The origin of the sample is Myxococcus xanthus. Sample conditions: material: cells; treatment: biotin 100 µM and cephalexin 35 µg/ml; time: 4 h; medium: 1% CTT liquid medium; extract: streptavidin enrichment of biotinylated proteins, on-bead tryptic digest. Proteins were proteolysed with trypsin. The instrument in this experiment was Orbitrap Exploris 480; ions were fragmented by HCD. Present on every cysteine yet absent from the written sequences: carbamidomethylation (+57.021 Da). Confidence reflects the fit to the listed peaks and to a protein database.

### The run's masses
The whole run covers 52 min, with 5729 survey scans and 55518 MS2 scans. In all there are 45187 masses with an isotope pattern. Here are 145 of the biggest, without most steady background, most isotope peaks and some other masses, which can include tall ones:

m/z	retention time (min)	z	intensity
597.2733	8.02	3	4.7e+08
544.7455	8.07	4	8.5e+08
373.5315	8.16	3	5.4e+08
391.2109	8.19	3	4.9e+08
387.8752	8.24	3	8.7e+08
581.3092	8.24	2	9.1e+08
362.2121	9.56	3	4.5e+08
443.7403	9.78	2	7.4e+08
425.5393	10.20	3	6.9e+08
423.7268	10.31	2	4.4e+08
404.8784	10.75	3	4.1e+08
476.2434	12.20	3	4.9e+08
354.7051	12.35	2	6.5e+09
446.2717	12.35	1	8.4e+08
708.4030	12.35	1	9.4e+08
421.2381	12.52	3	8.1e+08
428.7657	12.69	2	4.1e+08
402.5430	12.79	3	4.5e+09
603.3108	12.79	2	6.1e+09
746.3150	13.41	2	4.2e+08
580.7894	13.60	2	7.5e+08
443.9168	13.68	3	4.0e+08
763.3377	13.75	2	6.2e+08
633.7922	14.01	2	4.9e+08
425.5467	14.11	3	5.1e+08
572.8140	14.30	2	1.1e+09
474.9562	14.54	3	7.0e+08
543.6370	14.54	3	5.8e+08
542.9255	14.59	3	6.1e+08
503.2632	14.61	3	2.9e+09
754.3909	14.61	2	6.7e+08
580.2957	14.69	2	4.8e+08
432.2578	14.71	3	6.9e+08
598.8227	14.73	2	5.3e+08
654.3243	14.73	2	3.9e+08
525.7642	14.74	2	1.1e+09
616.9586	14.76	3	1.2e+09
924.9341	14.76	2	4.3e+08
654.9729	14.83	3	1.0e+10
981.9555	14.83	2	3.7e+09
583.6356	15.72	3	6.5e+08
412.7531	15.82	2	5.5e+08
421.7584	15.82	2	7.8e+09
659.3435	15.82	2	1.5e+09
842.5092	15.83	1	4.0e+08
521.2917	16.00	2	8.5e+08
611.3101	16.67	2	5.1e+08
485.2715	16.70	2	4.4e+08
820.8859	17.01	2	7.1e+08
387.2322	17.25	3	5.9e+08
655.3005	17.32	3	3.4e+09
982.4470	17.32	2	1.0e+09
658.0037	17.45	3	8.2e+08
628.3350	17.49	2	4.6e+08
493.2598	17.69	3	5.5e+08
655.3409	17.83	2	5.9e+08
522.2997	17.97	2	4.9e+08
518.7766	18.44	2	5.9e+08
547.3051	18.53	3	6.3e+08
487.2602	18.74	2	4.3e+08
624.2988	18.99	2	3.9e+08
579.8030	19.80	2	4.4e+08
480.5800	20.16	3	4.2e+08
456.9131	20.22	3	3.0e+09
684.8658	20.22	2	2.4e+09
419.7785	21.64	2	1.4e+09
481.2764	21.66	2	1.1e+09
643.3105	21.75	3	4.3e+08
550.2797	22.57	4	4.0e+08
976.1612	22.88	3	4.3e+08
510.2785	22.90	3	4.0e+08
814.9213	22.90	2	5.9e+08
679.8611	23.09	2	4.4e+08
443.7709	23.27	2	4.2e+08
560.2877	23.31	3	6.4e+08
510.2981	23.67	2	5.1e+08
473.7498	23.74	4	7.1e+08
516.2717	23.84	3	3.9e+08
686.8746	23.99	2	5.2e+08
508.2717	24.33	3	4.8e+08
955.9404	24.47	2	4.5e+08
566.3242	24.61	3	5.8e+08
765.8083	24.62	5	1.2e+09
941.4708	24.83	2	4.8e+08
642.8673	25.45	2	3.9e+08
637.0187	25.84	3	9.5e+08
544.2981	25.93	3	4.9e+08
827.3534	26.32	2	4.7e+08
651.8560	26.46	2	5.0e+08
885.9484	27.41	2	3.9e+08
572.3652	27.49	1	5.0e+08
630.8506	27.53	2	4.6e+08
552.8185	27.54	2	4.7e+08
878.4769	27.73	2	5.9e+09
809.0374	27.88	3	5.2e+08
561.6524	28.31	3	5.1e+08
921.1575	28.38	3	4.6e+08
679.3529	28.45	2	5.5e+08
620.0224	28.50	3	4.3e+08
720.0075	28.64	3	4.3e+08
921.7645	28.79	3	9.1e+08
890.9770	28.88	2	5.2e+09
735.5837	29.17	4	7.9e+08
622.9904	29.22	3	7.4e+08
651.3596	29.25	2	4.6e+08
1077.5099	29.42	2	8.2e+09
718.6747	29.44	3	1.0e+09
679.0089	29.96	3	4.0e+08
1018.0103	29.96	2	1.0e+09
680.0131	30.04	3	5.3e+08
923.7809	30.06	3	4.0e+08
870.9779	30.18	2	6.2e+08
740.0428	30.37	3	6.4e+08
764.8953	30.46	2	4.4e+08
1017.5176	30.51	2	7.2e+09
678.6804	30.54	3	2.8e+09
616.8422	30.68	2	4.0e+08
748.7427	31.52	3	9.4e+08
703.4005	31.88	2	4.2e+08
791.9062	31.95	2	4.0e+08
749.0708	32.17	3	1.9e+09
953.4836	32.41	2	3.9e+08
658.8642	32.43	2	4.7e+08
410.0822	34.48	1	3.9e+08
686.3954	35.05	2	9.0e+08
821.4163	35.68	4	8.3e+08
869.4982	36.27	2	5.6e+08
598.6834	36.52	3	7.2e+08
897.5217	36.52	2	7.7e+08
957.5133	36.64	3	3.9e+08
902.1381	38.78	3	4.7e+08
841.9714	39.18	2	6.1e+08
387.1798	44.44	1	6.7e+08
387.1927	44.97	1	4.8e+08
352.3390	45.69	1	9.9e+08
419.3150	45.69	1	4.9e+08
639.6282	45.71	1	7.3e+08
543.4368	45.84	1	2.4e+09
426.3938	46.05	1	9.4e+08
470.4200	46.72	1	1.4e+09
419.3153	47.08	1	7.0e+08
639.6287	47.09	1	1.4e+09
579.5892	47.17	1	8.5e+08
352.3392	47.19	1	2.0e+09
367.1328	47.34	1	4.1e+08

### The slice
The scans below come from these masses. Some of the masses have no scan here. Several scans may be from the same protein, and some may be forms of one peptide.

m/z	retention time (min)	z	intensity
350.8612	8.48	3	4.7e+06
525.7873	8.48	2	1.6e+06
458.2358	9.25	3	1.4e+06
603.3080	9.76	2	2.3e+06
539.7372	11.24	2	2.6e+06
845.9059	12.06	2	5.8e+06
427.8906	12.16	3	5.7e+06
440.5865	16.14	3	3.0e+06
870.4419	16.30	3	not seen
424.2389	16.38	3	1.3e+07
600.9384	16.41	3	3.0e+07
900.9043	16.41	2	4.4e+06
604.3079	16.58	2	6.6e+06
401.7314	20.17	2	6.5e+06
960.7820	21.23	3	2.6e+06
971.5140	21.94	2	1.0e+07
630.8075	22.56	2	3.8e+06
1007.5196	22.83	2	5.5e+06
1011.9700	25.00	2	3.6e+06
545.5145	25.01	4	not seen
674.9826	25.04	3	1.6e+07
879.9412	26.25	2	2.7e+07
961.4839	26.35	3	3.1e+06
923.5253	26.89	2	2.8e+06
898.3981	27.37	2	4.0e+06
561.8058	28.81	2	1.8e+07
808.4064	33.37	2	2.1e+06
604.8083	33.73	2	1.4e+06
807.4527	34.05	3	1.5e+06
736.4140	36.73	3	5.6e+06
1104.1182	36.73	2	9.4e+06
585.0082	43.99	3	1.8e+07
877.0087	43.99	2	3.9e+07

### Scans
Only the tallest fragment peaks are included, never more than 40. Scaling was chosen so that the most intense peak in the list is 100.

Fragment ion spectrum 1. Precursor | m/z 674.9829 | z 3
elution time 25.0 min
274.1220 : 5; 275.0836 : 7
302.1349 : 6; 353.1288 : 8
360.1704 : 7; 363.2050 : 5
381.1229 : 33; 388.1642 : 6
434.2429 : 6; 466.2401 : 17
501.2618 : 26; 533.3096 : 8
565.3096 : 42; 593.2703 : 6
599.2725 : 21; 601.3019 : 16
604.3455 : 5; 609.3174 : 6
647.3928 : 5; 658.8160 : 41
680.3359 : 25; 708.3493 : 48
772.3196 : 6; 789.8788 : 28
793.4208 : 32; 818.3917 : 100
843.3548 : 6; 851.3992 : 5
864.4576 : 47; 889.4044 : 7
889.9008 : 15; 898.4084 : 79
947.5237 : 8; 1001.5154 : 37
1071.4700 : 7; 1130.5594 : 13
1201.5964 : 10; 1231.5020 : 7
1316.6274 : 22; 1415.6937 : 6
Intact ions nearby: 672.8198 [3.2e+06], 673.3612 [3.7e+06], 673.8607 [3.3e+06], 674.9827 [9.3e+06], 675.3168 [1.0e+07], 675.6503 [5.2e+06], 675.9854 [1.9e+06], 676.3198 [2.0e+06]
Potential peptides: {"GGICGYVDAEHALDVGYAR": "very high"}
Protein: Protein RecA 2 (recA2, P48292)
Fragment assignments:
274.12 → internal-IC
360.17 → a4
381.12 → internal-CGY
388.16 → b4
466.24 → y4
501.26 → y9^2
565.31 → y5
599.27 → y16^3
601.30 → y11^2
658.82 → y12^2
680.34 → y6
708.35 → y13^2
789.88 → y14^2
793.42 → y7
818.39 → y15^2
864.46 → y8
889.40 → b17^2
889.90 → y16-NH3^2
898.41 → y16^2
1001.52 → y9
1130.56 → y10
1201.60 → y11
1316.63 → y12
1415.69 → y13

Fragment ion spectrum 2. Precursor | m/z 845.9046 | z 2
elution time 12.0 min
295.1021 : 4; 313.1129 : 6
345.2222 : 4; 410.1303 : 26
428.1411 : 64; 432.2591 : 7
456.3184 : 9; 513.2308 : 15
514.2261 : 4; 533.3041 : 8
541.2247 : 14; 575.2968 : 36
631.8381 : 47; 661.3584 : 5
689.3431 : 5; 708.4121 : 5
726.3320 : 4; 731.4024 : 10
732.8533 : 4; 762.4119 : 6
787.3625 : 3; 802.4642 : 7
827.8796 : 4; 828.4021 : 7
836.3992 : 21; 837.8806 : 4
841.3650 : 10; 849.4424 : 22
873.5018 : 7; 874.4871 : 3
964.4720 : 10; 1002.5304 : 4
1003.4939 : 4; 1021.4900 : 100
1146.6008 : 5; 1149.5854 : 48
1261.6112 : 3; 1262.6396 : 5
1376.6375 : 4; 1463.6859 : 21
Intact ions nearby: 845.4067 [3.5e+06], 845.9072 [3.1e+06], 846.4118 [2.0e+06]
Potential peptides: {"VQSDDGSEASGTTPIVK": "high"}
Protein: Glycosyltransferase subfamily 4-like N-terminal domain-containing protein (Q6RW50)
Fragment assignments:
456.32 → y4
787.36 → y16-H2O^2
802.46 → y8
873.50 → y9
1002.53 → y10
1146.60 → y12
1261.61 → y13
1376.64 → y14
1463.69 → y15

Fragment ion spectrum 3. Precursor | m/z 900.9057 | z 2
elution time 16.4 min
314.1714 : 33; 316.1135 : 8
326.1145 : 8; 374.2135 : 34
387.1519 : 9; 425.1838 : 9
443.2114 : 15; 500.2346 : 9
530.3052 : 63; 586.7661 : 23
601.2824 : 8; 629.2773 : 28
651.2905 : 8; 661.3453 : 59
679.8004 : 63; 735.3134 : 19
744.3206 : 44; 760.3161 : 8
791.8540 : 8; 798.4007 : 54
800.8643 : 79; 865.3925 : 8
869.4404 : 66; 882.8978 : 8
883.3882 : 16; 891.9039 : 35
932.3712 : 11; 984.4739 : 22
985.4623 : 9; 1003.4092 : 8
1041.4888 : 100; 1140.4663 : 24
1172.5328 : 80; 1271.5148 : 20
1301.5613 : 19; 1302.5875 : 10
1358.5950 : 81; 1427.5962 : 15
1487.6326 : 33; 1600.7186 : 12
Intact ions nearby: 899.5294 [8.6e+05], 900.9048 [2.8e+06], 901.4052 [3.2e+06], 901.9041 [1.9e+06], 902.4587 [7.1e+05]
Potential peptides: {"AELEGEMGDAHMGVQAR": "high", "AEIEGEMGDAHMGVQAR": "very low"}
Protein: Protein RecA 2 (recA2, P48292) (or a close relative)
Fragment assignments for the first candidate:
314.17 → b3
316.11 → internal-EGE
374.21 → y3
443.21 → b4
500.23 → b5
530.31 → y5
586.77 → y11^2
601.28 → a6
629.28 → b6
651.29 → y12^2
661.35 → y6
679.80 → y13^2
735.31 → y14-H2O^2
744.32 → y14^2
760.32 → b7
791.85 → y15-H2O^2
798.40 → y7
800.86 → y15^2
865.39 → y16^2
869.44 → y8
891.90 → prec-H2O^2
932.37 → b9
984.47 → y9
1003.41 → b10
1041.49 → y10
1140.47 → b11
1172.53 → y11
1271.51 → b12
1301.56 → y12
1358.60 → y13
1427.60 → b14
1487.63 → y14
1600.72 → y15

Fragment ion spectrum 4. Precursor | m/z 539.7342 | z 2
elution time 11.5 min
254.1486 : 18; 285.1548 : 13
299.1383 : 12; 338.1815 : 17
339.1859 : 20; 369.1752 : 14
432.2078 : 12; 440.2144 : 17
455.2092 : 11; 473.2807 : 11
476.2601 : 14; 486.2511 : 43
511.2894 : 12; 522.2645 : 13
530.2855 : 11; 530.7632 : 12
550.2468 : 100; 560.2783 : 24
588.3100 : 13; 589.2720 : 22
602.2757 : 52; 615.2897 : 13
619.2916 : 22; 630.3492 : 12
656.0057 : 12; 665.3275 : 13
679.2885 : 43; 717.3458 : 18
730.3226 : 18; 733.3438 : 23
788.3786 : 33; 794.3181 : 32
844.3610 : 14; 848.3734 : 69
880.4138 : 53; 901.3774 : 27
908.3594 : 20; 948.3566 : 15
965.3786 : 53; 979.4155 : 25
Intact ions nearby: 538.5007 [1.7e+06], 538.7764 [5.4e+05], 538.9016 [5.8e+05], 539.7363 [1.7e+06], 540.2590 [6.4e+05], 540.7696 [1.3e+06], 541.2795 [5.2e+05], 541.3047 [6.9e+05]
Potential peptides: {"LGNDEPM[Oxidation]MR": "low", "LGNDEPMM[Oxidation]R": "low"}
Protein: Protein RecA 2 (recA2, P48292)
Fragment assignments for the first candidate:
285.15 → b3
486.25 → y4-CH4SO
550.25 → y4
615.29 → y5-CH4SO
679.29 → y5
730.32 → y6-CH4SO
794.32 → y6
844.36 → y7-CH4SO
901.38 → y8-CH4SO
908.36 → y7
948.36 → y8-NH3
965.38 → y8

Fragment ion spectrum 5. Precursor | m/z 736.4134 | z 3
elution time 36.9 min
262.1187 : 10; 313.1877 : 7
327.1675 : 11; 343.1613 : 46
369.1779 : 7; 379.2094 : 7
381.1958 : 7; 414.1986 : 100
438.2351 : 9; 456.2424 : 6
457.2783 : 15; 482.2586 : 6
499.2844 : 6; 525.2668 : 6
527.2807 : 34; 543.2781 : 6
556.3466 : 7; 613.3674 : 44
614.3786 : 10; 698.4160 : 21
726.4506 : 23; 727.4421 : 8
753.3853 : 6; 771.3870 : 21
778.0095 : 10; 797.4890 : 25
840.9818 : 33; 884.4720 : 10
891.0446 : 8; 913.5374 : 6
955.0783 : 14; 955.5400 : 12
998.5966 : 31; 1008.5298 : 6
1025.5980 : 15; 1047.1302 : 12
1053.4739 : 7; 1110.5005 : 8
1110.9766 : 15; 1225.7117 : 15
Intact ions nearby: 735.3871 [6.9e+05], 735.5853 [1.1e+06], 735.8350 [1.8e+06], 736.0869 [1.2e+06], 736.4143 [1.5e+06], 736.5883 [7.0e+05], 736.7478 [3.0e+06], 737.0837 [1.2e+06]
Potential peptides: {"DVQAIPTGSISLDIALGVGGVPK": "high"}
Protein: Protein RecA 2 (recA2, P48292)
Fragment assignments:
313.19 → internal-QAI
343.16 → b3
414.20 → b4
456.24 → internal-PTGSI
457.28 → y5
499.28 → a5
527.28 → b5
543.28 → internal-PTGSIS
556.35 → y6
613.37 → y7
726.45 → y8
797.49 → y9
840.98 → y18^2
1025.60 → y11
1225.71 → y13

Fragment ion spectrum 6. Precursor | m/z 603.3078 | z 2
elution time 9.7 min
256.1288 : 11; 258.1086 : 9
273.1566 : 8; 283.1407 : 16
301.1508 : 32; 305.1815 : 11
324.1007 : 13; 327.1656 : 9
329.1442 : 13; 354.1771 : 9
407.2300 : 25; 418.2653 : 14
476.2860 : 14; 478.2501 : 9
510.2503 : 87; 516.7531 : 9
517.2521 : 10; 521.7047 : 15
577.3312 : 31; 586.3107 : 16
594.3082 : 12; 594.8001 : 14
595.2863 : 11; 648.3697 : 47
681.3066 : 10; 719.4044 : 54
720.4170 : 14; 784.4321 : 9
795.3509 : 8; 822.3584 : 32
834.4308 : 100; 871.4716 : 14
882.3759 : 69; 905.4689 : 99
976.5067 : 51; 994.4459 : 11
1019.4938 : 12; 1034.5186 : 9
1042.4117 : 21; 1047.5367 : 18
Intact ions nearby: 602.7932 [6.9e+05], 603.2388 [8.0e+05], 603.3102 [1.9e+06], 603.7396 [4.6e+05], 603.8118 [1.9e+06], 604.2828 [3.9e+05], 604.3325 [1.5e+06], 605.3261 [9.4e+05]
Potential peptides: {"SAAAADAATTTVR": "very high"}
Protein: Glycosyltransferase subfamily 4-like N-terminal domain-containing protein (Q6RW50)
Fragment assignments:
258.11 → internal-AAD
273.16 → a4
283.14 → b4-H2O
301.15 → b4
329.14 → internal-AAAD
354.18 → b5-H2O
476.29 → y4
577.33 → y5
594.31 → prec-H2O^2
594.80 → prec-NH3^2
648.37 → y6
719.40 → y7
834.43 → y8
905.47 → y9
976.51 → y10
1047.54 → y11
Probably co-isolated: YCSNNCPYK (2+), giving b2 324.10, y3 407.23, y5 681.31, y6 795.35, y7 882.38, y8 1042.41

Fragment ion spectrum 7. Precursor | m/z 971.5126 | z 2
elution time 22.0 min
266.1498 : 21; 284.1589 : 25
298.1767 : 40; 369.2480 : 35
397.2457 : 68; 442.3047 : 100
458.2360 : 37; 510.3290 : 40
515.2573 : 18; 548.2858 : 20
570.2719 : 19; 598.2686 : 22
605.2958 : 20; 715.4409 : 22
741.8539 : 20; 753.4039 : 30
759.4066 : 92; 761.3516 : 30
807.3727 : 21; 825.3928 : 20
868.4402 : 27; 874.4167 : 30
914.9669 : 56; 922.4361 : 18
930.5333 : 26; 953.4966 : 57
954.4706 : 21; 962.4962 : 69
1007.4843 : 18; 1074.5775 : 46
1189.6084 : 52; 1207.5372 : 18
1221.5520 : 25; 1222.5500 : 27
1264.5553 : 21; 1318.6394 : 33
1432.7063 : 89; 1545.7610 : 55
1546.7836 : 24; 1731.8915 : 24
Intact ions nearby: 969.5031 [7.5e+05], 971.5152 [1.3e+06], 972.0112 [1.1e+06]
Potential peptides: {"LPSVLNEDGSGASATTPVVK": "very high"}
Protein: Glycosyltransferase subfamily 4-like N-terminal domain-containing protein (Q6RW50)
Fragment assignments:
266.15 → internal-PSV-H2O
284.16 → internal-PSV
298.18 → b3
369.25 → a4
397.25 → b4
442.30 → y4
510.33 → b5
715.44 → y7
753.40 → b7
868.44 → b8
914.97 → y19^2
930.53 → y10
962.50 → prec-H2O^2
1074.58 → y12
1189.61 → y13
1318.64 → y14
1432.71 → y15
1545.76 → y16
1731.89 → y18

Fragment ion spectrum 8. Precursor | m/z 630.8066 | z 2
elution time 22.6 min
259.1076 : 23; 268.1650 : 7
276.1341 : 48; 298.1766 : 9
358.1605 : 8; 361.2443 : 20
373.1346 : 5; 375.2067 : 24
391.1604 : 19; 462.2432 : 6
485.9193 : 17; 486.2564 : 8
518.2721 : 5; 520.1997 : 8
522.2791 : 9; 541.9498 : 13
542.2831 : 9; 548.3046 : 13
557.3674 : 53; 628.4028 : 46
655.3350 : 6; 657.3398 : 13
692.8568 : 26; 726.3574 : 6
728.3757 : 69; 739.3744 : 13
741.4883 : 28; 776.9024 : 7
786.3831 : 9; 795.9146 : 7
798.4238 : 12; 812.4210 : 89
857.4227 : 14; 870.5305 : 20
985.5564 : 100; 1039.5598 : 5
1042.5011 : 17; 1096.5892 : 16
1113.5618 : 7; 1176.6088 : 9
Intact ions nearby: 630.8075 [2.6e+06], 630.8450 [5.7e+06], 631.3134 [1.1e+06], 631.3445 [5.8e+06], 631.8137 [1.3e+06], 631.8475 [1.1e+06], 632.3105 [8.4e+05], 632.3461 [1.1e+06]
Potential peptides: {"FAGQATYFPMK": "very high"}
Protein: Protein translocase subunit SecY (secY, Q1D755)
Fragment assignments:
276.13 → b3
375.21 → y3
522.28 → y4
786.38 → y6
857.42 → y7
1042.50 → y9

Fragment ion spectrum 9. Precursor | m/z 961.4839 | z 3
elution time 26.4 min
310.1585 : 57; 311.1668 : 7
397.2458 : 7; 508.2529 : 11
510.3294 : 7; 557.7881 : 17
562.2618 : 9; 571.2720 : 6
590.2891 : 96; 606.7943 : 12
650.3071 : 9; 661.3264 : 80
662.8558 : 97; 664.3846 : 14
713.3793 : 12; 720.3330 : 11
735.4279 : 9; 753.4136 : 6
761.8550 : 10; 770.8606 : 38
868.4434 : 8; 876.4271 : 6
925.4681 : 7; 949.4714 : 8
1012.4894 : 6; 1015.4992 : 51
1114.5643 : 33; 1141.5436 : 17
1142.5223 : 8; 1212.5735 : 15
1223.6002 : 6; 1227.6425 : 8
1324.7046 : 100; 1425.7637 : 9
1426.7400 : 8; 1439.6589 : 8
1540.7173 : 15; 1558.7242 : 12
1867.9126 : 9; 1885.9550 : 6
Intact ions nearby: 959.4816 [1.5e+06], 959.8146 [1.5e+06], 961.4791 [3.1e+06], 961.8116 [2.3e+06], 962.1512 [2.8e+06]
Potential peptides: {"LPSVLNEDGSEASGTTPIVK[Biotin]APSSSGR": "high"}
Protein: Glycosyltransferase subfamily 4-like N-terminal domain-containing protein (Q6RW50)
Fragment assignments:
397.25 → b4
508.25 → y8^2
510.33 → b5
557.79 → y9^2
590.29 → y6
661.33 → y7
662.86 → y11^2
664.38 → internal-PIVK[Biotin]
713.38 → y12^2
753.41 → b7
868.44 → b8
925.47 → b9
1012.49 → b10
1015.50 → y8
1114.56 → y9
1141.54 → b11
1212.57 → b12
1227.64 → y10
1324.70 → y11
1425.76 → y12
1439.66 → b15-H2O
1540.72 → b16-H2O
1558.72 → b16
1867.91 → b19

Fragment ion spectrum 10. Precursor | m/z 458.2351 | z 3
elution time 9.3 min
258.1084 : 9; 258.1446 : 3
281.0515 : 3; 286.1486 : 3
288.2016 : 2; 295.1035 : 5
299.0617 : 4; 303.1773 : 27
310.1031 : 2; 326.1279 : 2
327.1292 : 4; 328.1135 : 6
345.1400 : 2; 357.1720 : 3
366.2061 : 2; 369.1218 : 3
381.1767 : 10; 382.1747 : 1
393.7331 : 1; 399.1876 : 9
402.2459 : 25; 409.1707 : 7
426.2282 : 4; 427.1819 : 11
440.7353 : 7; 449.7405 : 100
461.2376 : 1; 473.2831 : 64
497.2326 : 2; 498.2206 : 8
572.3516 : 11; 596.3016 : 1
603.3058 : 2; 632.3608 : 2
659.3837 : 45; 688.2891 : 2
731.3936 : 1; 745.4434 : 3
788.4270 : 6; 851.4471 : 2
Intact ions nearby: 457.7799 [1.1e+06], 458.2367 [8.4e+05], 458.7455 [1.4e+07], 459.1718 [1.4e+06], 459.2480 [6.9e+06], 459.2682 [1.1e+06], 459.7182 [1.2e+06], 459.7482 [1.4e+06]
Potential peptides: {"MGHPVPQSHVQR": "high"}
Protein: Tryptophan 2,3-dioxygenase (kynA, Q1CVR6)
Fragment assignments:
286.15 → y2-NH3
303.18 → y2
326.13 → b3
402.25 → y3
426.23 → y7^2
851.45 → y7
Probably co-isolated: QESVAVAGR (2+), giving b2 258.11, b3 345.14, y5 473.28, y6 572.35, y7 659.38, y8 788.43

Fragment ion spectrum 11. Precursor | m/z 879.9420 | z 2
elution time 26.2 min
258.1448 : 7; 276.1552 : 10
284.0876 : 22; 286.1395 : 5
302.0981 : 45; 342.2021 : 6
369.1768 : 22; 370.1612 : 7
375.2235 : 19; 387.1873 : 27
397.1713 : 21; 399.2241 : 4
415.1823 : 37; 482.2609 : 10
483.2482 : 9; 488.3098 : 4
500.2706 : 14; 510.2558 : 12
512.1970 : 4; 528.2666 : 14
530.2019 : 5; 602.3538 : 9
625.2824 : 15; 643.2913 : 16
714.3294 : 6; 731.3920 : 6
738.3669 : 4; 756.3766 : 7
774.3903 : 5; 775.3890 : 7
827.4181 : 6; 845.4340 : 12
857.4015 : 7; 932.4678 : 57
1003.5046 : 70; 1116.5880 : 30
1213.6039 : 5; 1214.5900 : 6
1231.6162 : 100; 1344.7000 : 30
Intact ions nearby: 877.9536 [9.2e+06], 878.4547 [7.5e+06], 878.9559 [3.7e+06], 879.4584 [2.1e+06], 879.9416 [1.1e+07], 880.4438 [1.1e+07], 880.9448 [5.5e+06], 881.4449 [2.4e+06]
Potential peptides: {"EGDLIDLASNENIVEK": "very high"}
Protein: Protein RecA 2 (recA2, P48292)
Fragment assignments:
258.14 → y2-H2O
276.16 → y2
284.09 → b3-H2O
286.14 → internal-GDL
302.10 → b3
342.20 → internal-DLI
375.22 → y3
387.19 → a4
397.17 → b4-H2O
399.22 → internal-GDLI
415.18 → b4
488.31 → y4
500.27 → a5
510.26 → b5-H2O
528.27 → b5
602.35 → y5
625.28 → b6-H2O
643.29 → b6
731.39 → y6
738.37 → b7-H2O
756.38 → b7
827.42 → b8
845.43 → y7
932.47 → y8
1003.50 → y9
1116.59 → y10
1213.60 → y11-H2O
1214.59 → y11-NH3
1231.62 → y11
1344.70 → y12

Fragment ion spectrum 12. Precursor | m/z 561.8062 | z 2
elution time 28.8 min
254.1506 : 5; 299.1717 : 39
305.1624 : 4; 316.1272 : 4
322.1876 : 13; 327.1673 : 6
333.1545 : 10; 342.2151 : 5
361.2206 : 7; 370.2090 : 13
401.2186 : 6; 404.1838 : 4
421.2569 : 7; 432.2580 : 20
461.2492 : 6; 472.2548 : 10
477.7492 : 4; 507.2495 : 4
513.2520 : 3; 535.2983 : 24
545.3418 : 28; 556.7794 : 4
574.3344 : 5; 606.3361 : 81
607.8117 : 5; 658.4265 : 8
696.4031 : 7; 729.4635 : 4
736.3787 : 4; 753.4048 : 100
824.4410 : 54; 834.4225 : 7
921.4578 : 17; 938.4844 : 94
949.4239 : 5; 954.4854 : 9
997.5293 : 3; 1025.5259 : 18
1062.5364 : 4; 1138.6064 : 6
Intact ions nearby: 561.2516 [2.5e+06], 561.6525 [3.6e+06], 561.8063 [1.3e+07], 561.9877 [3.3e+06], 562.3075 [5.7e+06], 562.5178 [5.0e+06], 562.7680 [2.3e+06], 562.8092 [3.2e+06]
Potential peptides: {"ALNAFANVFR": "very high"}
Protein: Protein translocase subunit SecY (secY, Q1D755)
Fragment assignments:
299.17 → b3
305.16 → y2-NH3
322.19 → y2
333.15 → internal-NAF
342.22 → a4
370.21 → b4
421.26 → y3
535.30 → y4
606.34 → y5
736.38 → y6-NH3
753.40 → y6
824.44 → y7
921.46 → y8-NH3
938.48 → y8
Probably co-isolated: TLRPLDEEAILASVR (3+), giving y3 361.22, y4 432.26, y5 545.34, y6 658.43, b6 696.40, y7 729.46, b8 954.49, b9 1025.53, b10 1138.61

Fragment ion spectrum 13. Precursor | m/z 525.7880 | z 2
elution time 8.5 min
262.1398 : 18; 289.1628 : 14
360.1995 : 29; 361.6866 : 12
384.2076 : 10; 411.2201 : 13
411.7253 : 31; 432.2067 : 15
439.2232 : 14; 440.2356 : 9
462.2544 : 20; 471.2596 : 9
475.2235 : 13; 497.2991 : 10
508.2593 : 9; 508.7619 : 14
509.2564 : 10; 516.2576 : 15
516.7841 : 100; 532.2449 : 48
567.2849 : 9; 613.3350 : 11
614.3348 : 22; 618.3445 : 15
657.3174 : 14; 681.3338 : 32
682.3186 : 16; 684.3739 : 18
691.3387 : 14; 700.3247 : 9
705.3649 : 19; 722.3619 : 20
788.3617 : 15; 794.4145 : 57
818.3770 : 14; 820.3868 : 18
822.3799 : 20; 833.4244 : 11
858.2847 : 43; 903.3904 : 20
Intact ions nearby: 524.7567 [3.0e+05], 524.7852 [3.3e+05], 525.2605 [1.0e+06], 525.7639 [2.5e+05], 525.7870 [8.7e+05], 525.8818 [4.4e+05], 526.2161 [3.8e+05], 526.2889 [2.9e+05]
Potential peptides: {"QKINQYTR": "very high"}
Protein: Protein translocase subunit SecY (secY, Q1D755)
Fragment assignments:
439.22 → y3
516.78 → prec-H2O^2
567.28 → y4
681.33 → y5
794.41 → y6
Probably co-isolated: EDDYHTDPAGDAGGR (3+), giving y3 289.16, y4 360.20, y5 475.22, y6 532.24

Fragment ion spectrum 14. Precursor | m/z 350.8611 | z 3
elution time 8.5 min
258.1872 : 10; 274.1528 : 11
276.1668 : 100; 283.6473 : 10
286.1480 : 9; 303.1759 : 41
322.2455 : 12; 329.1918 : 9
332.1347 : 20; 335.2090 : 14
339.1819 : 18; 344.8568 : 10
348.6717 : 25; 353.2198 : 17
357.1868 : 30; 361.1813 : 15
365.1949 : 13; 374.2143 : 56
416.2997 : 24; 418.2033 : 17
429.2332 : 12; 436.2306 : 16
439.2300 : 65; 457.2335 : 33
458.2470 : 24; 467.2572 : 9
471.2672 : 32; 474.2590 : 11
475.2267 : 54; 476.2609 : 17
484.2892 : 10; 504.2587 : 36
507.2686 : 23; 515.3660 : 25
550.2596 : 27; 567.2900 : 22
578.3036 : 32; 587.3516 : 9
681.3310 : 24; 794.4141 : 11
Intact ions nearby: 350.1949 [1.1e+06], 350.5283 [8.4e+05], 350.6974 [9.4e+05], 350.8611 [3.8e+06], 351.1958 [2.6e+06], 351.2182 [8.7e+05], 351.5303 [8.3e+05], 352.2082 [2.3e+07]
The same neutral mass as scan 13, at another charge and at about the same time. Shared peaks include that scan's y3, y4, y5 and y6.
Potential peptides: {"QKINQYTR": "very high"}
Protein: Protein translocase subunit SecY (secY, Q1D755)
Fragment assignments:
276.17 → y2
344.86 → prec-H2O^3
353.22 → b3-NH3
439.23 → y3
467.26 → b4-NH3
484.29 → b4
550.26 → y4-NH3
567.29 → y4
681.33 → y5
794.41 → y6
Probably co-isolated: NLHAAAPAGAR (3+), giving y3 303.18, b3 365.19, y4 374.21, b4 436.23, y5 471.27, b5 507.27, b6 578.30

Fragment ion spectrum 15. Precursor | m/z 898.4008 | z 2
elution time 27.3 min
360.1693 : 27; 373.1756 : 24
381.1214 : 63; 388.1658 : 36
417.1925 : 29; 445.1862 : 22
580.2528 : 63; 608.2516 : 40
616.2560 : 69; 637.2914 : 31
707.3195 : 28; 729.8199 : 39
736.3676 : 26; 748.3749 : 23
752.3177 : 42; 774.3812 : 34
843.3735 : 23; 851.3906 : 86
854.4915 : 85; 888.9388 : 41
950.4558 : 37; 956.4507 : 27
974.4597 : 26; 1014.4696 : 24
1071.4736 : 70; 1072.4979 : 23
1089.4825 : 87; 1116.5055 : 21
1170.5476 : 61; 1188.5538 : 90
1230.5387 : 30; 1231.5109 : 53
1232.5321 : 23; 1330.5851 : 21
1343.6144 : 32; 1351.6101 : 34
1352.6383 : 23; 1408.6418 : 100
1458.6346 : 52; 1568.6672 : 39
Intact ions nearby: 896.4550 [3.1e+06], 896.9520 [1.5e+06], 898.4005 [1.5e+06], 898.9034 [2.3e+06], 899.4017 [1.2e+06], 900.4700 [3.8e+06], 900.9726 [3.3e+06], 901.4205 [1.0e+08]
Compared with scan 1, this peptide measures about 227.14 Da lighter. Recurring here: that scan's b4. Shifted by that mass: scan 1's y9 to 774.38 (y7 here), y11 to 974.46 (y9 here), y12 to 1089.48 (y10 here), y13 to 1188.55 (y11 here).
Potential peptides: {"GGICGYVDAEHALDVGY": "very high"}
Protein: Protein RecA 2 (recA2, P48292)
Fragment assignments:
360.17 → a4
381.12 → internal-CGY
388.17 → b4
417.19 → a5
445.19 → b5
580.25 → b11^2
608.25 → b6
707.32 → b7
729.82 → b14^2
774.38 → y7
956.45 → y9-H2O
974.46 → y9
1071.47 → y10-H2O
1089.48 → y10
1170.55 → y11-H2O
1188.55 → y11
1343.61 → b13
1351.61 → y12
1408.64 → y13
1458.63 → b14
1568.67 → y14

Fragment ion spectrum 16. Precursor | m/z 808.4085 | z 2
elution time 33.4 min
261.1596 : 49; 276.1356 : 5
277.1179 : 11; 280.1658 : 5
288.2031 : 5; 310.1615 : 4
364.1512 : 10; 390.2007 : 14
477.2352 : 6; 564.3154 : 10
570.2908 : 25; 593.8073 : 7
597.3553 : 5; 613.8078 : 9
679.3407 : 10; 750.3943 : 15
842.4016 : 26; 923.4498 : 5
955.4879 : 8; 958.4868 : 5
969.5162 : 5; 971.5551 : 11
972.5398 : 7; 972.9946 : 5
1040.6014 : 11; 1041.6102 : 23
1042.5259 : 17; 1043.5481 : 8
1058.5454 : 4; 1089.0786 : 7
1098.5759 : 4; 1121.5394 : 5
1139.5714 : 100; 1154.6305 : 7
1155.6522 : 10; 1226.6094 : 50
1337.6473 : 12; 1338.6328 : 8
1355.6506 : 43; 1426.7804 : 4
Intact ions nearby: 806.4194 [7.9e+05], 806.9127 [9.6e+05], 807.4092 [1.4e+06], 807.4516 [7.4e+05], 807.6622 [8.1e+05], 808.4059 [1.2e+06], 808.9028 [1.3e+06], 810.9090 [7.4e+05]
Potential peptides: {"LFESPSLYDEFLR": "high"}
Protein: Tryptophan 2,3-dioxygenase (kynA, Q1CVR6)
Fragment assignments:
261.16 → b2
277.12 → internal-FE
288.20 → y2
364.15 → internal-FES
390.20 → b3
477.24 → b4
564.32 → y4
570.29 → y9^2
613.81 → y10^2
679.34 → y5
842.40 → y6
955.49 → y7
1042.53 → y8
1139.57 → y9
1226.61 → y10
1337.65 → y11-H2O
1338.63 → y11-NH3
1355.65 → y11

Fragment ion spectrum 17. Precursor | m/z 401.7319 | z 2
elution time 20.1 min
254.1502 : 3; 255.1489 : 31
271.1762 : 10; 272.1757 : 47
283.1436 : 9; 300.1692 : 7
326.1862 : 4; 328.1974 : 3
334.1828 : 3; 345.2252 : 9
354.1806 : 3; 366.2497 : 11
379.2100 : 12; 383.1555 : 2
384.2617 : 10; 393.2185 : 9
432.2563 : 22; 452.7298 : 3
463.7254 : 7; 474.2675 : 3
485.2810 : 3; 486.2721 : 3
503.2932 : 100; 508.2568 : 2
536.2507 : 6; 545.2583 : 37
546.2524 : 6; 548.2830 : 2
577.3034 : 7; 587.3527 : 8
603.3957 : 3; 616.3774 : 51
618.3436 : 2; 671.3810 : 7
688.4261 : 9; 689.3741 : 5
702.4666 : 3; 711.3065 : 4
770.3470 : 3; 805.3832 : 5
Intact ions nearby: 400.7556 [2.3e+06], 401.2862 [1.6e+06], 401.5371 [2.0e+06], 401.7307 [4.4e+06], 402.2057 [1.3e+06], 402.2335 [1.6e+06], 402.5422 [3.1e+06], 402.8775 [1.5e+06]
Potential peptides: {"WLASLGR": "very high"}
Protein: Protein translocase subunit SecY (secY, Q1D755)
Fragment assignments:
272.18 → a2
300.17 → b2
328.20 → y3-NH3
345.23 → y3
393.22 → prec-NH3^2
432.26 → y4
485.28 → y5-H2O
486.27 → y5-NH3
503.29 → y5
616.38 → y6

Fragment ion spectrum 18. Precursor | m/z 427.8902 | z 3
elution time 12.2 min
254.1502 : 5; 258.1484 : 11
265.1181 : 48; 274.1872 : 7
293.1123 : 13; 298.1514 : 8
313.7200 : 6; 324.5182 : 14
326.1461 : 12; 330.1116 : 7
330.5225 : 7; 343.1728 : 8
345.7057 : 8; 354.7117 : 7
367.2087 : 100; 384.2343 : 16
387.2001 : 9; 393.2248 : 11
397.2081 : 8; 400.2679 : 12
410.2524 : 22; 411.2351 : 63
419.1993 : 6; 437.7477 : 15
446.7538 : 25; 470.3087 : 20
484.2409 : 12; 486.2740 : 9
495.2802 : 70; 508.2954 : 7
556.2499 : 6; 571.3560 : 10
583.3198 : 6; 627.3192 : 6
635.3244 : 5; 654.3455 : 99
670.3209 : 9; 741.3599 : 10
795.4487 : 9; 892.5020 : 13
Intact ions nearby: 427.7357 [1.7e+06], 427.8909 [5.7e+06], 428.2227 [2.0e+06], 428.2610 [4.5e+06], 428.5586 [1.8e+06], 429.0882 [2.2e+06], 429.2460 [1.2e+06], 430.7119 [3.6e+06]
Potential peptides: {"YEPPSHTPVVR": "very high"}
Protein: Glycosyltransferase subfamily 4-like N-terminal domain-containing protein (Q6RW50)
Fragment assignments:
265.12 → a2
274.19 → y2
293.11 → b2
326.15 → internal-SHT
330.52 → y9^3
345.71 → y6-H2O^2
354.71 → y6^2
437.75 → y8-H2O^2
446.75 → y8^2
470.31 → y4
486.27 → y9-H2O^2
495.28 → y9^2
571.36 → y5
795.45 → y7
892.50 → y8

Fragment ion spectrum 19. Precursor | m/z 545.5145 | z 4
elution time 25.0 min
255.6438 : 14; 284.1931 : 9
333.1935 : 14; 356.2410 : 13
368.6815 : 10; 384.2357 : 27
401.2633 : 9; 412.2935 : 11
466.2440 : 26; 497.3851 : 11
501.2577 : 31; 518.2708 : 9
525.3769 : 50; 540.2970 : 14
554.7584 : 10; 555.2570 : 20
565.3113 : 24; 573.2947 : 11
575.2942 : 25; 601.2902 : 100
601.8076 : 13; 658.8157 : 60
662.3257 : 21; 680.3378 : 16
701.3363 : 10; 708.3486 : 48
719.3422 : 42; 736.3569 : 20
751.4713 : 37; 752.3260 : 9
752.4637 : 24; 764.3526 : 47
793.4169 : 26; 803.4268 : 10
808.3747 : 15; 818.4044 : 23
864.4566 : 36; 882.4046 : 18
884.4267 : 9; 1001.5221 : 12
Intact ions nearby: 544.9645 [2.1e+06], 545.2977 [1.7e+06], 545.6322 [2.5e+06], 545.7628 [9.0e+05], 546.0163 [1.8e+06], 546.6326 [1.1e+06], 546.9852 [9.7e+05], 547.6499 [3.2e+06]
Compared with scan 1, the neutral mass is about 156.10 Da heavier. Recurring here: scan 1's y6, y7, y8, y9, y9^2, y12^2, y13^2 and y15^2.
Potential peptides: {"RGGICGYVDAEHALDVGYAR": "very high"}
Protein: Protein RecA 2 (recA2, P48292)
Fragment assignments:
356.24 → a4
384.24 → b4
466.24 → y4
501.26 → y9^2
565.31 → y5
573.29 → a6
601.29 → b6
658.82 → y12^2
662.33 → y6-H2O
680.34 → y6
708.35 → y13^2
736.36 → a7
764.35 → b7
793.42 → y7
818.40 → y15^2
864.46 → y8
1001.52 → y9
Probably co-isolated: KLGLIPEYGSGGQWK (3+), giving y2 333.19, b4 412.29, y4 518.27, b5 525.38, y5 575.29, b7 751.47

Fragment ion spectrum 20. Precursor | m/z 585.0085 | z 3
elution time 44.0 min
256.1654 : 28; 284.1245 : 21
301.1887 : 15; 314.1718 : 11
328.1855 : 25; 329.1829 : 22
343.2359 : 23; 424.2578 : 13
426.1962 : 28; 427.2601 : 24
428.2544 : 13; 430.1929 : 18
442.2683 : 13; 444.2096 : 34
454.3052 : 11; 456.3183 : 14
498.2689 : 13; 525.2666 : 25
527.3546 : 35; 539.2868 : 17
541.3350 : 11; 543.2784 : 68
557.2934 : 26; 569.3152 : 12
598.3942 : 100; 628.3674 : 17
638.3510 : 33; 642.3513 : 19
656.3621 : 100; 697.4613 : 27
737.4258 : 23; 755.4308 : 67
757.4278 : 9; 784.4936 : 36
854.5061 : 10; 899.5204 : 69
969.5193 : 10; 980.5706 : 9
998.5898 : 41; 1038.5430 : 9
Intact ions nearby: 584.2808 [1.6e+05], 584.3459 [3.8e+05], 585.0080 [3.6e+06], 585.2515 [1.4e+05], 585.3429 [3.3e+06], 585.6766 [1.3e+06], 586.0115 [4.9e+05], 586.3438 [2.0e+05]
Potential peptides: {"SGAIDVLVVDSVAALVPK": "very high"}
Protein: Protein RecA 2 (recA2, P48292)
Fragment assignments:
256.17 → internal-AAL
301.19 → a4
314.17 → internal-VVD
328.19 → internal-IDV
329.18 → b4
343.24 → y3
426.20 → b5-H2O
444.21 → b5
456.32 → y4
525.27 → b6-H2O
527.35 → y5
543.28 → b6
598.39 → y6
628.37 → a7
638.35 → b7-H2O
656.36 → b7
697.46 → y7
737.43 → b8-H2O
755.43 → b8
784.49 → y8
854.51 → b9
899.52 → y9
969.52 → b10
980.57 → y10-H2O
998.59 → y10
1038.54 → b11-H2O

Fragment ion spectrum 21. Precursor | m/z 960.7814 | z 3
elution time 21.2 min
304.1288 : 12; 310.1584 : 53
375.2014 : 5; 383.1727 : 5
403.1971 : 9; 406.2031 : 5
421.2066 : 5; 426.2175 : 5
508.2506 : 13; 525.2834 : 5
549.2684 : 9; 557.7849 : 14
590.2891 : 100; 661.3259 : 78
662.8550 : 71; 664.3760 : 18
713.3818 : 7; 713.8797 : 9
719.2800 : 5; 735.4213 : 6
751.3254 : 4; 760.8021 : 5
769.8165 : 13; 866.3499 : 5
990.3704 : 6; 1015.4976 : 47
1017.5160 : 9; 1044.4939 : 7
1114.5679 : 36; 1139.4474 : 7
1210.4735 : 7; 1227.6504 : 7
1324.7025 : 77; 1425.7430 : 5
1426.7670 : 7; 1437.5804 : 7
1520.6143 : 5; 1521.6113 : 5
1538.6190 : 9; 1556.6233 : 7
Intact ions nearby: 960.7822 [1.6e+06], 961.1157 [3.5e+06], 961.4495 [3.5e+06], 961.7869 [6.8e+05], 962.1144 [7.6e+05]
Potential peptides: {"FSSVQSDDGSEASGTTPIVK[Biotin]APSSSGR": "high"}
Protein: Glycosyltransferase subfamily 4-like N-terminal domain-containing protein (Q6RW50)
Fragment assignments:
304.13 → b3-H2O
403.20 → b4-H2O
406.20 → y4
421.21 → b4
426.22 → internal-K[Biotin]A
508.25 → y8^2
525.28 → internal-VK[Biotin]A
549.27 → b5
557.78 → y9^2
590.29 → y6
661.33 → y7
662.86 → y11^2
713.38 → y12^2
713.88 → y12^2+i
735.42 → internal-PIVK[Biotin]A
751.33 → b7
866.35 → b8
1015.50 → y8
1114.57 → y9
1139.45 → b11
1210.47 → b12
1227.65 → y10
1324.70 → y11
1425.74 → y12
1437.58 → b15-H2O
1538.62 → b16-H2O
1556.62 → b16

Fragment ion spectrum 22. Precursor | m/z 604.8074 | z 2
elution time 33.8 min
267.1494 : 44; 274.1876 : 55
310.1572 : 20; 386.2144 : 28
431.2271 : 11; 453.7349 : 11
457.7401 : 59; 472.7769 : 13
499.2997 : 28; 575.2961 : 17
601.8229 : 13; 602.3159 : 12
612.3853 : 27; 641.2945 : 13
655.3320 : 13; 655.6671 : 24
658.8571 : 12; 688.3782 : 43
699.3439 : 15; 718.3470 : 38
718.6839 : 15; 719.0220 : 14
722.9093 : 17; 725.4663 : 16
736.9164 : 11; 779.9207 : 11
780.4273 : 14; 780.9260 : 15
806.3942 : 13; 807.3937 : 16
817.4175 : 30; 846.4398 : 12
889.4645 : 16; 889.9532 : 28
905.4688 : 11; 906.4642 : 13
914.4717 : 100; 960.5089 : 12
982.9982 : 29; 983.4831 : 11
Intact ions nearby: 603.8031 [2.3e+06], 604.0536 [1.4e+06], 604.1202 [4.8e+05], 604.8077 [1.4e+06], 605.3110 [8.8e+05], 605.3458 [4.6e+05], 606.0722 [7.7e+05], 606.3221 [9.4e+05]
Potential peptides: {"FFPELWDVR": "very high"}
Protein: Tryptophan 2,3-dioxygenase (kynA, Q1CVR6)
Fragment assignments:
267.15 → a2
274.19 → y2
457.74 → y7^2
575.30 → y4
641.29 → internal-PELWD
688.38 → y5
817.42 → y6
914.47 → y7

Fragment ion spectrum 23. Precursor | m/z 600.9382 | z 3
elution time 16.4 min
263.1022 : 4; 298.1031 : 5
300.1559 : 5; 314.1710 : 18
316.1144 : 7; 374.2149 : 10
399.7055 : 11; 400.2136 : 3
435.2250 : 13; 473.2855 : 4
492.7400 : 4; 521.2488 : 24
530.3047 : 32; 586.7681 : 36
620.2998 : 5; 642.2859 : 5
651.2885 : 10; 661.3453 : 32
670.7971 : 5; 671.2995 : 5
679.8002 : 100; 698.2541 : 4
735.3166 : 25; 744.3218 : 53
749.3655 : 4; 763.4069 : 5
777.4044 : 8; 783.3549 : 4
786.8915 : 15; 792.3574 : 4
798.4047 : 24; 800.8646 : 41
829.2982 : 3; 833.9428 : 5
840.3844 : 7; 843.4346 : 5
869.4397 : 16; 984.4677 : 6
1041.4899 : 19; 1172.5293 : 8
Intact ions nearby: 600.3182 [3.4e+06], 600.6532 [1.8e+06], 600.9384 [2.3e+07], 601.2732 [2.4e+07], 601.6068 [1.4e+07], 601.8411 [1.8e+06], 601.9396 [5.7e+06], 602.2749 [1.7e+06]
Same neutral mass as scan 3, in a different charge state and at about the same time. Shared peaks include that scan's y9, y10, y11, y11^2, y12^2, y13^2, y14^2 and y15^2.
Potential peptides: {"AELEGEMGDAHMGVQAR": "high", "AEIEGEMGDAHMGVQAR": "very low"}
Protein: Protein RecA 2 (recA2, P48292) (or a close relative)
Fragment assignments for the first candidate:
298.10 → internal-EGE-H2O
300.16 → internal-LEG
314.17 → b3
316.11 → internal-EGE
374.21 → y3
399.71 → y7^2
435.23 → y8^2
473.29 → y4
492.74 → y9^2
521.25 → y10^2
530.30 → y5
586.77 → y11^2
642.29 → y12-H2O^2
651.29 → y12^2
661.35 → y6
670.80 → y13-H2O^2
671.30 → y13-H2O^2+i
679.80 → y13^2
735.32 → y14-H2O^2
744.32 → y14^2
792.36 → y15-NH3^2
798.40 → y7
800.86 → y15^2
869.44 → y8
984.47 → y9
1041.49 → y10
1172.53 → y11

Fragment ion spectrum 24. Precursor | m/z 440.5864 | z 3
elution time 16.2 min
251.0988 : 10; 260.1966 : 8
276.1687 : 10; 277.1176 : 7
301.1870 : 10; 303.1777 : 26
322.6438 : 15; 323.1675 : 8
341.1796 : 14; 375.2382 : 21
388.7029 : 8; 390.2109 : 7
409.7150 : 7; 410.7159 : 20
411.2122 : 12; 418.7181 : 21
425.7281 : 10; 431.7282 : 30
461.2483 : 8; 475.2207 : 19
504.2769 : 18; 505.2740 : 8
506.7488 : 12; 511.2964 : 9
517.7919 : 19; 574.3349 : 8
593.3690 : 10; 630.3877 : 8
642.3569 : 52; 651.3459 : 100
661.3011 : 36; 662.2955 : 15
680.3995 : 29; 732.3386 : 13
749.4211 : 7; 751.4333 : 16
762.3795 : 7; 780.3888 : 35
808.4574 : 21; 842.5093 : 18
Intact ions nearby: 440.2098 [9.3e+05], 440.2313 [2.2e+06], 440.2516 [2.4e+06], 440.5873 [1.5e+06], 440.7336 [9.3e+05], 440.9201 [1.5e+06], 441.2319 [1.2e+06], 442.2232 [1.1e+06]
Potential peptides: {"TAILAAHPGIAER": "very high"}
Protein: DUF1801 domain-containing protein (HNV28_02795, A0A7Y4IDX4)
Fragment assignments:
390.21 → y7^2
425.73 → y8^2
461.25 → y9^2
517.79 → y10^2
574.33 → y11^2
642.36 → y6
762.38 → y7-NH3

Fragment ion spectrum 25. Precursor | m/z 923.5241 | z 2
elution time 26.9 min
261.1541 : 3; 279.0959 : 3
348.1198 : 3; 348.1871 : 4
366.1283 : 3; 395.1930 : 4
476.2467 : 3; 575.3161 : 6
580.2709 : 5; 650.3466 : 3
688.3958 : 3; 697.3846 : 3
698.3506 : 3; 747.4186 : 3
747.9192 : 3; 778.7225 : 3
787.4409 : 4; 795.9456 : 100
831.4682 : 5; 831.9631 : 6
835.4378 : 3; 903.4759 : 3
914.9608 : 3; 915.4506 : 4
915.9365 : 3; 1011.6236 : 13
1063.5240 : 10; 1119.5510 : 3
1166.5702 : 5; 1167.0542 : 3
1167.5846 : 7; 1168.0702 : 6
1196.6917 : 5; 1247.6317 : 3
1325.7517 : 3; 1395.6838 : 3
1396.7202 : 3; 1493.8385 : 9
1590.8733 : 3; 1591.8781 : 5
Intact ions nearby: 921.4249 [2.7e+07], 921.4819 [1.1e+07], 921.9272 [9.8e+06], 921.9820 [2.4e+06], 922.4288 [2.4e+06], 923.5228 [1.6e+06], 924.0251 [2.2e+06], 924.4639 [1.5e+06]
Potential peptides: {"ALAPPAEGQPLLIVQSGGK": "very high"}
Protein: histidine kinase (BHS09_30160, A0AAE6KUX4)
Fragment assignments:
261.15 → y3
348.19 → y4
395.19 → internal-PPAE
476.25 → y5
575.32 → y6
580.27 → internal-PPAEGQ
650.35 → b7
688.40 → y7
747.42 → y15^2
747.92 → y15^2+i
787.44 → y16-NH3^2
795.95 → y16^2
831.47 → y17^2
831.96 → y17^2+i
835.44 → b9
915.45 → b10-NH3
1011.62 → y10
1196.69 → y12
1325.75 → y13
1493.84 → y15
1590.87 → y16
1591.88 → y16+i

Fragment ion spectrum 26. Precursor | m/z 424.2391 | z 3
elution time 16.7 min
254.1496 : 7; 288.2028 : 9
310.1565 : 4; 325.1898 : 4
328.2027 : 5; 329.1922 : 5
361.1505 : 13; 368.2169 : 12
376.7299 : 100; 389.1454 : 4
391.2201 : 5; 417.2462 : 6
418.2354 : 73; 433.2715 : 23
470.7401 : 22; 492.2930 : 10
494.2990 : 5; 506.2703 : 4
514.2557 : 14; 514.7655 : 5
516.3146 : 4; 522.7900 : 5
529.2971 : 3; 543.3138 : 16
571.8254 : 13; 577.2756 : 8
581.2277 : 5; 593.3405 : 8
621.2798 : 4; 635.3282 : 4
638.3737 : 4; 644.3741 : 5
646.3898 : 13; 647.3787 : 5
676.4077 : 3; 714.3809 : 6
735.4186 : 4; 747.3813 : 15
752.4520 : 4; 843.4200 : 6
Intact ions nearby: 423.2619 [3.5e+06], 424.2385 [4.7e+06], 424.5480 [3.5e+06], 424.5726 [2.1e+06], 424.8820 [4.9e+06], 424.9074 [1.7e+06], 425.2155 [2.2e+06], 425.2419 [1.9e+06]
Potential peptides: {"QGGYIPGIRPGR": "very high"}
Protein: Protein translocase subunit SecY (secY, Q1D755)
Fragment assignments:
328.20 → y6^2
329.19 → y3
368.22 → y7-NH3^2
376.73 → y7^2
389.15 → b4-NH3
418.24 → prec-H2O^3
433.27 → y8^2
543.31 → y10^2
571.83 → y11^2
638.37 → y6-NH3
735.42 → y7-NH3
752.45 → y7

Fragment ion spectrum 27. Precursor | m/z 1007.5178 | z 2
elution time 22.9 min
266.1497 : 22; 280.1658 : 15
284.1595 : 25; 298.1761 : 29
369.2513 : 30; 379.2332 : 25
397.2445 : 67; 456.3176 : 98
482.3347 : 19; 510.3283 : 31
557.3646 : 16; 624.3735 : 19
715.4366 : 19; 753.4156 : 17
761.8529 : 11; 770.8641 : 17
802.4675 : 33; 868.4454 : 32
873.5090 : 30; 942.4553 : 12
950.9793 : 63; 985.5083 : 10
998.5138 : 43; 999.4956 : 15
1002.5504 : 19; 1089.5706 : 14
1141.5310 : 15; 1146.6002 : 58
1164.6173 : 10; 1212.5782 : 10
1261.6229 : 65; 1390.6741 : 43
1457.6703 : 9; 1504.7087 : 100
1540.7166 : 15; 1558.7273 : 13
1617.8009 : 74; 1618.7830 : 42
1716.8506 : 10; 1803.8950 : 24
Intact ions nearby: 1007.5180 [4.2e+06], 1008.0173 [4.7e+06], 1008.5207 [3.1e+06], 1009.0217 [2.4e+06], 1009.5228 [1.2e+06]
Relative to scan 9, the neutral mass is about 868.41 Da lighter. The peaks in common include that scan's b4, b5, b7, b8, b11, b12 and b16. Moved by the same mass: scan 9's y12 to 557.36 (y5 here).
Potential peptides: {"LPSVLNEDGSEASGTTPIVK": "very high"}
Protein: Glycosyltransferase subfamily 4-like N-terminal domain-containing protein (Q6RW50)
Fragment assignments:
266.15 → internal-PSV-H2O
280.17 → b3-H2O
284.16 → internal-PSV
298.18 → b3
369.25 → a4
379.23 → b4-H2O
397.24 → b4
456.32 → y4
482.33 → a5
510.33 → b5
557.36 → y5
624.37 → b6
715.44 → y7
753.42 → b7
802.47 → y8
868.45 → b8
873.51 → y9
942.46 → y19-NH3^2
950.98 → y19^2
985.51 → y10-NH3
998.51 → prec-H2O^2
1002.55 → y10
1089.57 → y11
1141.53 → b11
1146.60 → y12
1212.58 → b12
1261.62 → y13
1390.67 → y14
1457.67 → b15
1504.71 → y15
1540.72 → b16-H2O
1558.73 → b16
1617.80 → y16
1716.85 → y17
1803.90 → y18

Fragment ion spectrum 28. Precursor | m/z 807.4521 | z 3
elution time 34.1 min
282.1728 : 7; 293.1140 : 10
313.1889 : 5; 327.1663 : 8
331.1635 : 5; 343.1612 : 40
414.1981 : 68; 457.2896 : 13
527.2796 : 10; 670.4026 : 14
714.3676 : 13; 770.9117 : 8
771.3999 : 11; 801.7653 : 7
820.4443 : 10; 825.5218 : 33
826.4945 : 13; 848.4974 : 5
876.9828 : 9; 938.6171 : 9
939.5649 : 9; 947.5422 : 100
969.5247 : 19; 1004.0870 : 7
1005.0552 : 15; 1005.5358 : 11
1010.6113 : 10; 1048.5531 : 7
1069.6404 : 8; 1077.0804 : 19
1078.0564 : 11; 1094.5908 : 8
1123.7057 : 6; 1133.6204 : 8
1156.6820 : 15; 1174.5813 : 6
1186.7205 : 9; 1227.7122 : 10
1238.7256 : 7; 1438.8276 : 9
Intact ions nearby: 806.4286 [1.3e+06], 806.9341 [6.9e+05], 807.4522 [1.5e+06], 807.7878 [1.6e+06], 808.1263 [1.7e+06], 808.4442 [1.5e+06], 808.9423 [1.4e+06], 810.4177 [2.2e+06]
Relative to scan 5, the neutral mass is about 213.12 Da heavier. Shared peaks include that scan's b3, b4 and b5. Shifted by that mass: that scan's y5 to 670.40 (y7 here), y7 to 826.49 (y9 here), y8 to 939.56 (y10 here), y9 to 1010.61 (y11 here), y11 to 1238.73 (y13 here).
Potential peptides: {"DVQAIPTGSISLDIALGVGGVPKGR": "very high"}
Protein: Protein RecA 2 (recA2, P48292)
Fragment assignments:
313.19 → internal-QAI
343.16 → b3
414.20 → b4
457.29 → y4
527.28 → b5
670.40 → y7
826.49 → y9
848.50 → y18^2
939.56 → y10
947.54 → y20^2
1004.09 → y21^2
1010.61 → y11
1123.71 → y12
1238.73 → y13
1438.83 → y15
Probably co-isolated: TSAEASMIPVVLEIR (2+), giving y7 825.52, y9 1069.64, y10 1156.68, y11 1227.71

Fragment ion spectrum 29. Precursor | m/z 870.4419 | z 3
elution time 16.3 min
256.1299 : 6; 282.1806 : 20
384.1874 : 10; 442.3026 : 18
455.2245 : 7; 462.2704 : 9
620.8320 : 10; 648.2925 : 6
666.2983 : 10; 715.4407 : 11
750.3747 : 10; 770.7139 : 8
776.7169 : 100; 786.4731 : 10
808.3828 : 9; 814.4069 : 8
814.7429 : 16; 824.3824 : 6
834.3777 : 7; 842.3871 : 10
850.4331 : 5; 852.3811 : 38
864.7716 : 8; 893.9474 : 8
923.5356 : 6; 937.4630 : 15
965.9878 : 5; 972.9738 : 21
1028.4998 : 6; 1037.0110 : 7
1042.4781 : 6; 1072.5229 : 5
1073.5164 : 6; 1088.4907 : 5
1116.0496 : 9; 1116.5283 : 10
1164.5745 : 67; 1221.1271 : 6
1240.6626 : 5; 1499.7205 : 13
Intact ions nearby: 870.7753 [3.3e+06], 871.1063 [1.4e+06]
Potential peptides: {"APIPSAQASSTVSGDTSEHAATTPVVK": "very high"}
Protein: Glycosyltransferase subfamily 4-like N-terminal domain-containing protein (Q6RW50)
Fragment assignments:
256.13 → internal-PSA
282.18 → b3
384.19 → internal-PSAQ
442.30 → y4
455.22 → internal-PSAQA
462.27 → y9^2
620.83 → y12^2
715.44 → y7
750.37 → y15^2
776.72 → y24^3
786.47 → y8
814.41 → y25^3
814.74 → y25^3+i
850.43 → y17^2
864.77 → prec-NH3^3
893.95 → y18^2
923.54 → y9
937.46 → y19^2
972.97 → y20^2
1028.50 → y21-NH3^2
1037.01 → y21^2
1072.52 → y22^2
1116.05 → y23^2
1164.57 → y24^2
1221.13 → y25^2
1240.66 → y12
1499.72 → y15

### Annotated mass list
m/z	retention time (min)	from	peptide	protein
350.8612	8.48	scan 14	QKINQYTR	secY
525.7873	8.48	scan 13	QKINQYTR	secY
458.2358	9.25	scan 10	MGHPVPQSHVQR	kynA
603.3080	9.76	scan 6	SAAAADAATTTVR	Glycosyltransferase subfamily 4-like N-terminal domain-containing protein (Q6RW50)
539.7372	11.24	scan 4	LGNDEPM[Oxidation]MR (site uncertain)	recA2
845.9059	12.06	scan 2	VQSDDGSEASGTTPIVK	Glycosyltransferase subfamily 4-like N-terminal domain-containing protein (Q6RW50)
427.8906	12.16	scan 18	YEPPSHTPVVR	Glycosyltransferase subfamily 4-like N-terminal domain-containing protein (Q6RW50)
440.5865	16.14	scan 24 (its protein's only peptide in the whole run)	TAILAAHPGIAER	DUF1801 domain-containing protein (A0A7Y4IDX4) (rests on one peptide)
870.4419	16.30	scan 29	APIPSAQASSTVSGDTSEHAATTPVVK	Glycosyltransferase subfamily 4-like N-terminal domain-containing protein (Q6RW50)
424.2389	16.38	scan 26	QGGYIPGIRPGR	secY
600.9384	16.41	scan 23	AELEGEMGDAHMGVQAR	recA2 (or a close relative)
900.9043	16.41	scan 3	AELEGEMGDAHMGVQAR	recA2 (or a close relative)
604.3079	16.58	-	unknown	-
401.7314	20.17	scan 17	WLASLGR	secY
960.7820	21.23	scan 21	FSSVQSDDGSEASGTTPIVK[Biotin]APSSSGR	Glycosyltransferase subfamily 4-like N-terminal domain-containing protein (Q6RW50)
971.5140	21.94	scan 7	LPSVLNEDGSGASATTPVVK	Glycosyltransferase subfamily 4-like N-terminal domain-containing protein (Q6RW50)
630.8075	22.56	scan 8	FAGQATYFPMK	secY
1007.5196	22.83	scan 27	LPSVLNEDGSEASGTTPIVK	Glycosyltransferase subfamily 4-like N-terminal domain-containing protein (Q6RW50)
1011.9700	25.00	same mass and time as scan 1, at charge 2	GGICGYVDAEHALDVGYAR	recA2
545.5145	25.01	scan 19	RGGICGYVDAEHALDVGYAR	recA2
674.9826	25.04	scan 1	GGICGYVDAEHALDVGYAR	recA2
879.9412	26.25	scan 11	EGDLIDLASNENIVEK	recA2
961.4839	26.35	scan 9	LPSVLNEDGSEASGTTPIVK[Biotin]APSSSGR	Glycosyltransferase subfamily 4-like N-terminal domain-containing protein (Q6RW50)
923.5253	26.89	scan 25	ALAPPAEGQPLLIVQSGGK	histidine kinase (A0AAE6KUX4)
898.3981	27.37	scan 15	GGICGYVDAEHALDVGY	recA2
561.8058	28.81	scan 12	ALNAFANVFR	secY
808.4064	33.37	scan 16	LFESPSLYDEFLR	kynA
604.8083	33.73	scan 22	FFPELWDVR	kynA
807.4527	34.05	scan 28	DVQAIPTGSISLDIALGVGGVPKGR	recA2
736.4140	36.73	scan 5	DVQAIPTGSISLDIALGVGGVPK	recA2
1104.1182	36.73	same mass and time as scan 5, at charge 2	DVQAIPTGSISLDIALGVGGVPK	recA2
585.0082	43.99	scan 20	SGAIDVLVVDSVAALVPK	recA2
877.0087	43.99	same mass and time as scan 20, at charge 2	SGAIDVLVVDSVAALVPK	recA2

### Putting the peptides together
- Scans 1, 3, 4, 5, 11, 15, 19, 20, 23 and 28: 9 peptides of Protein RecA 2 (recA2, P48292). These scans cover residues 30-63, 89-108, 138-172 and 274-289 of its 358 residues. 1 of the peptides could also come from a close relative.
- Scans 2, 6, 7, 9, 18, 21, 27 and 29: 8 peptides of Glycosyltransferase subfamily 4-like N-terminal domain-containing protein (Q6RW50). These scans cover residues 455-467, 523-549, 557-630 and 695-705 of its 1030 residues.
- Scans 8, 12, 13, 14, 17 and 26: 5 peptides of Protein translocase subunit SecY (secY, Q1D755). These scans cover residues 2-11, 112-119, 136-142, 264-274 and 349-360 of its 448 residues.
- Scans 10, 16 and 22: 3 peptides of Tryptophan 2,3-dioxygenase (kynA, Q1CVR6). These scans cover residues 162-174, 179-190 and 271-279 of its 291 residues.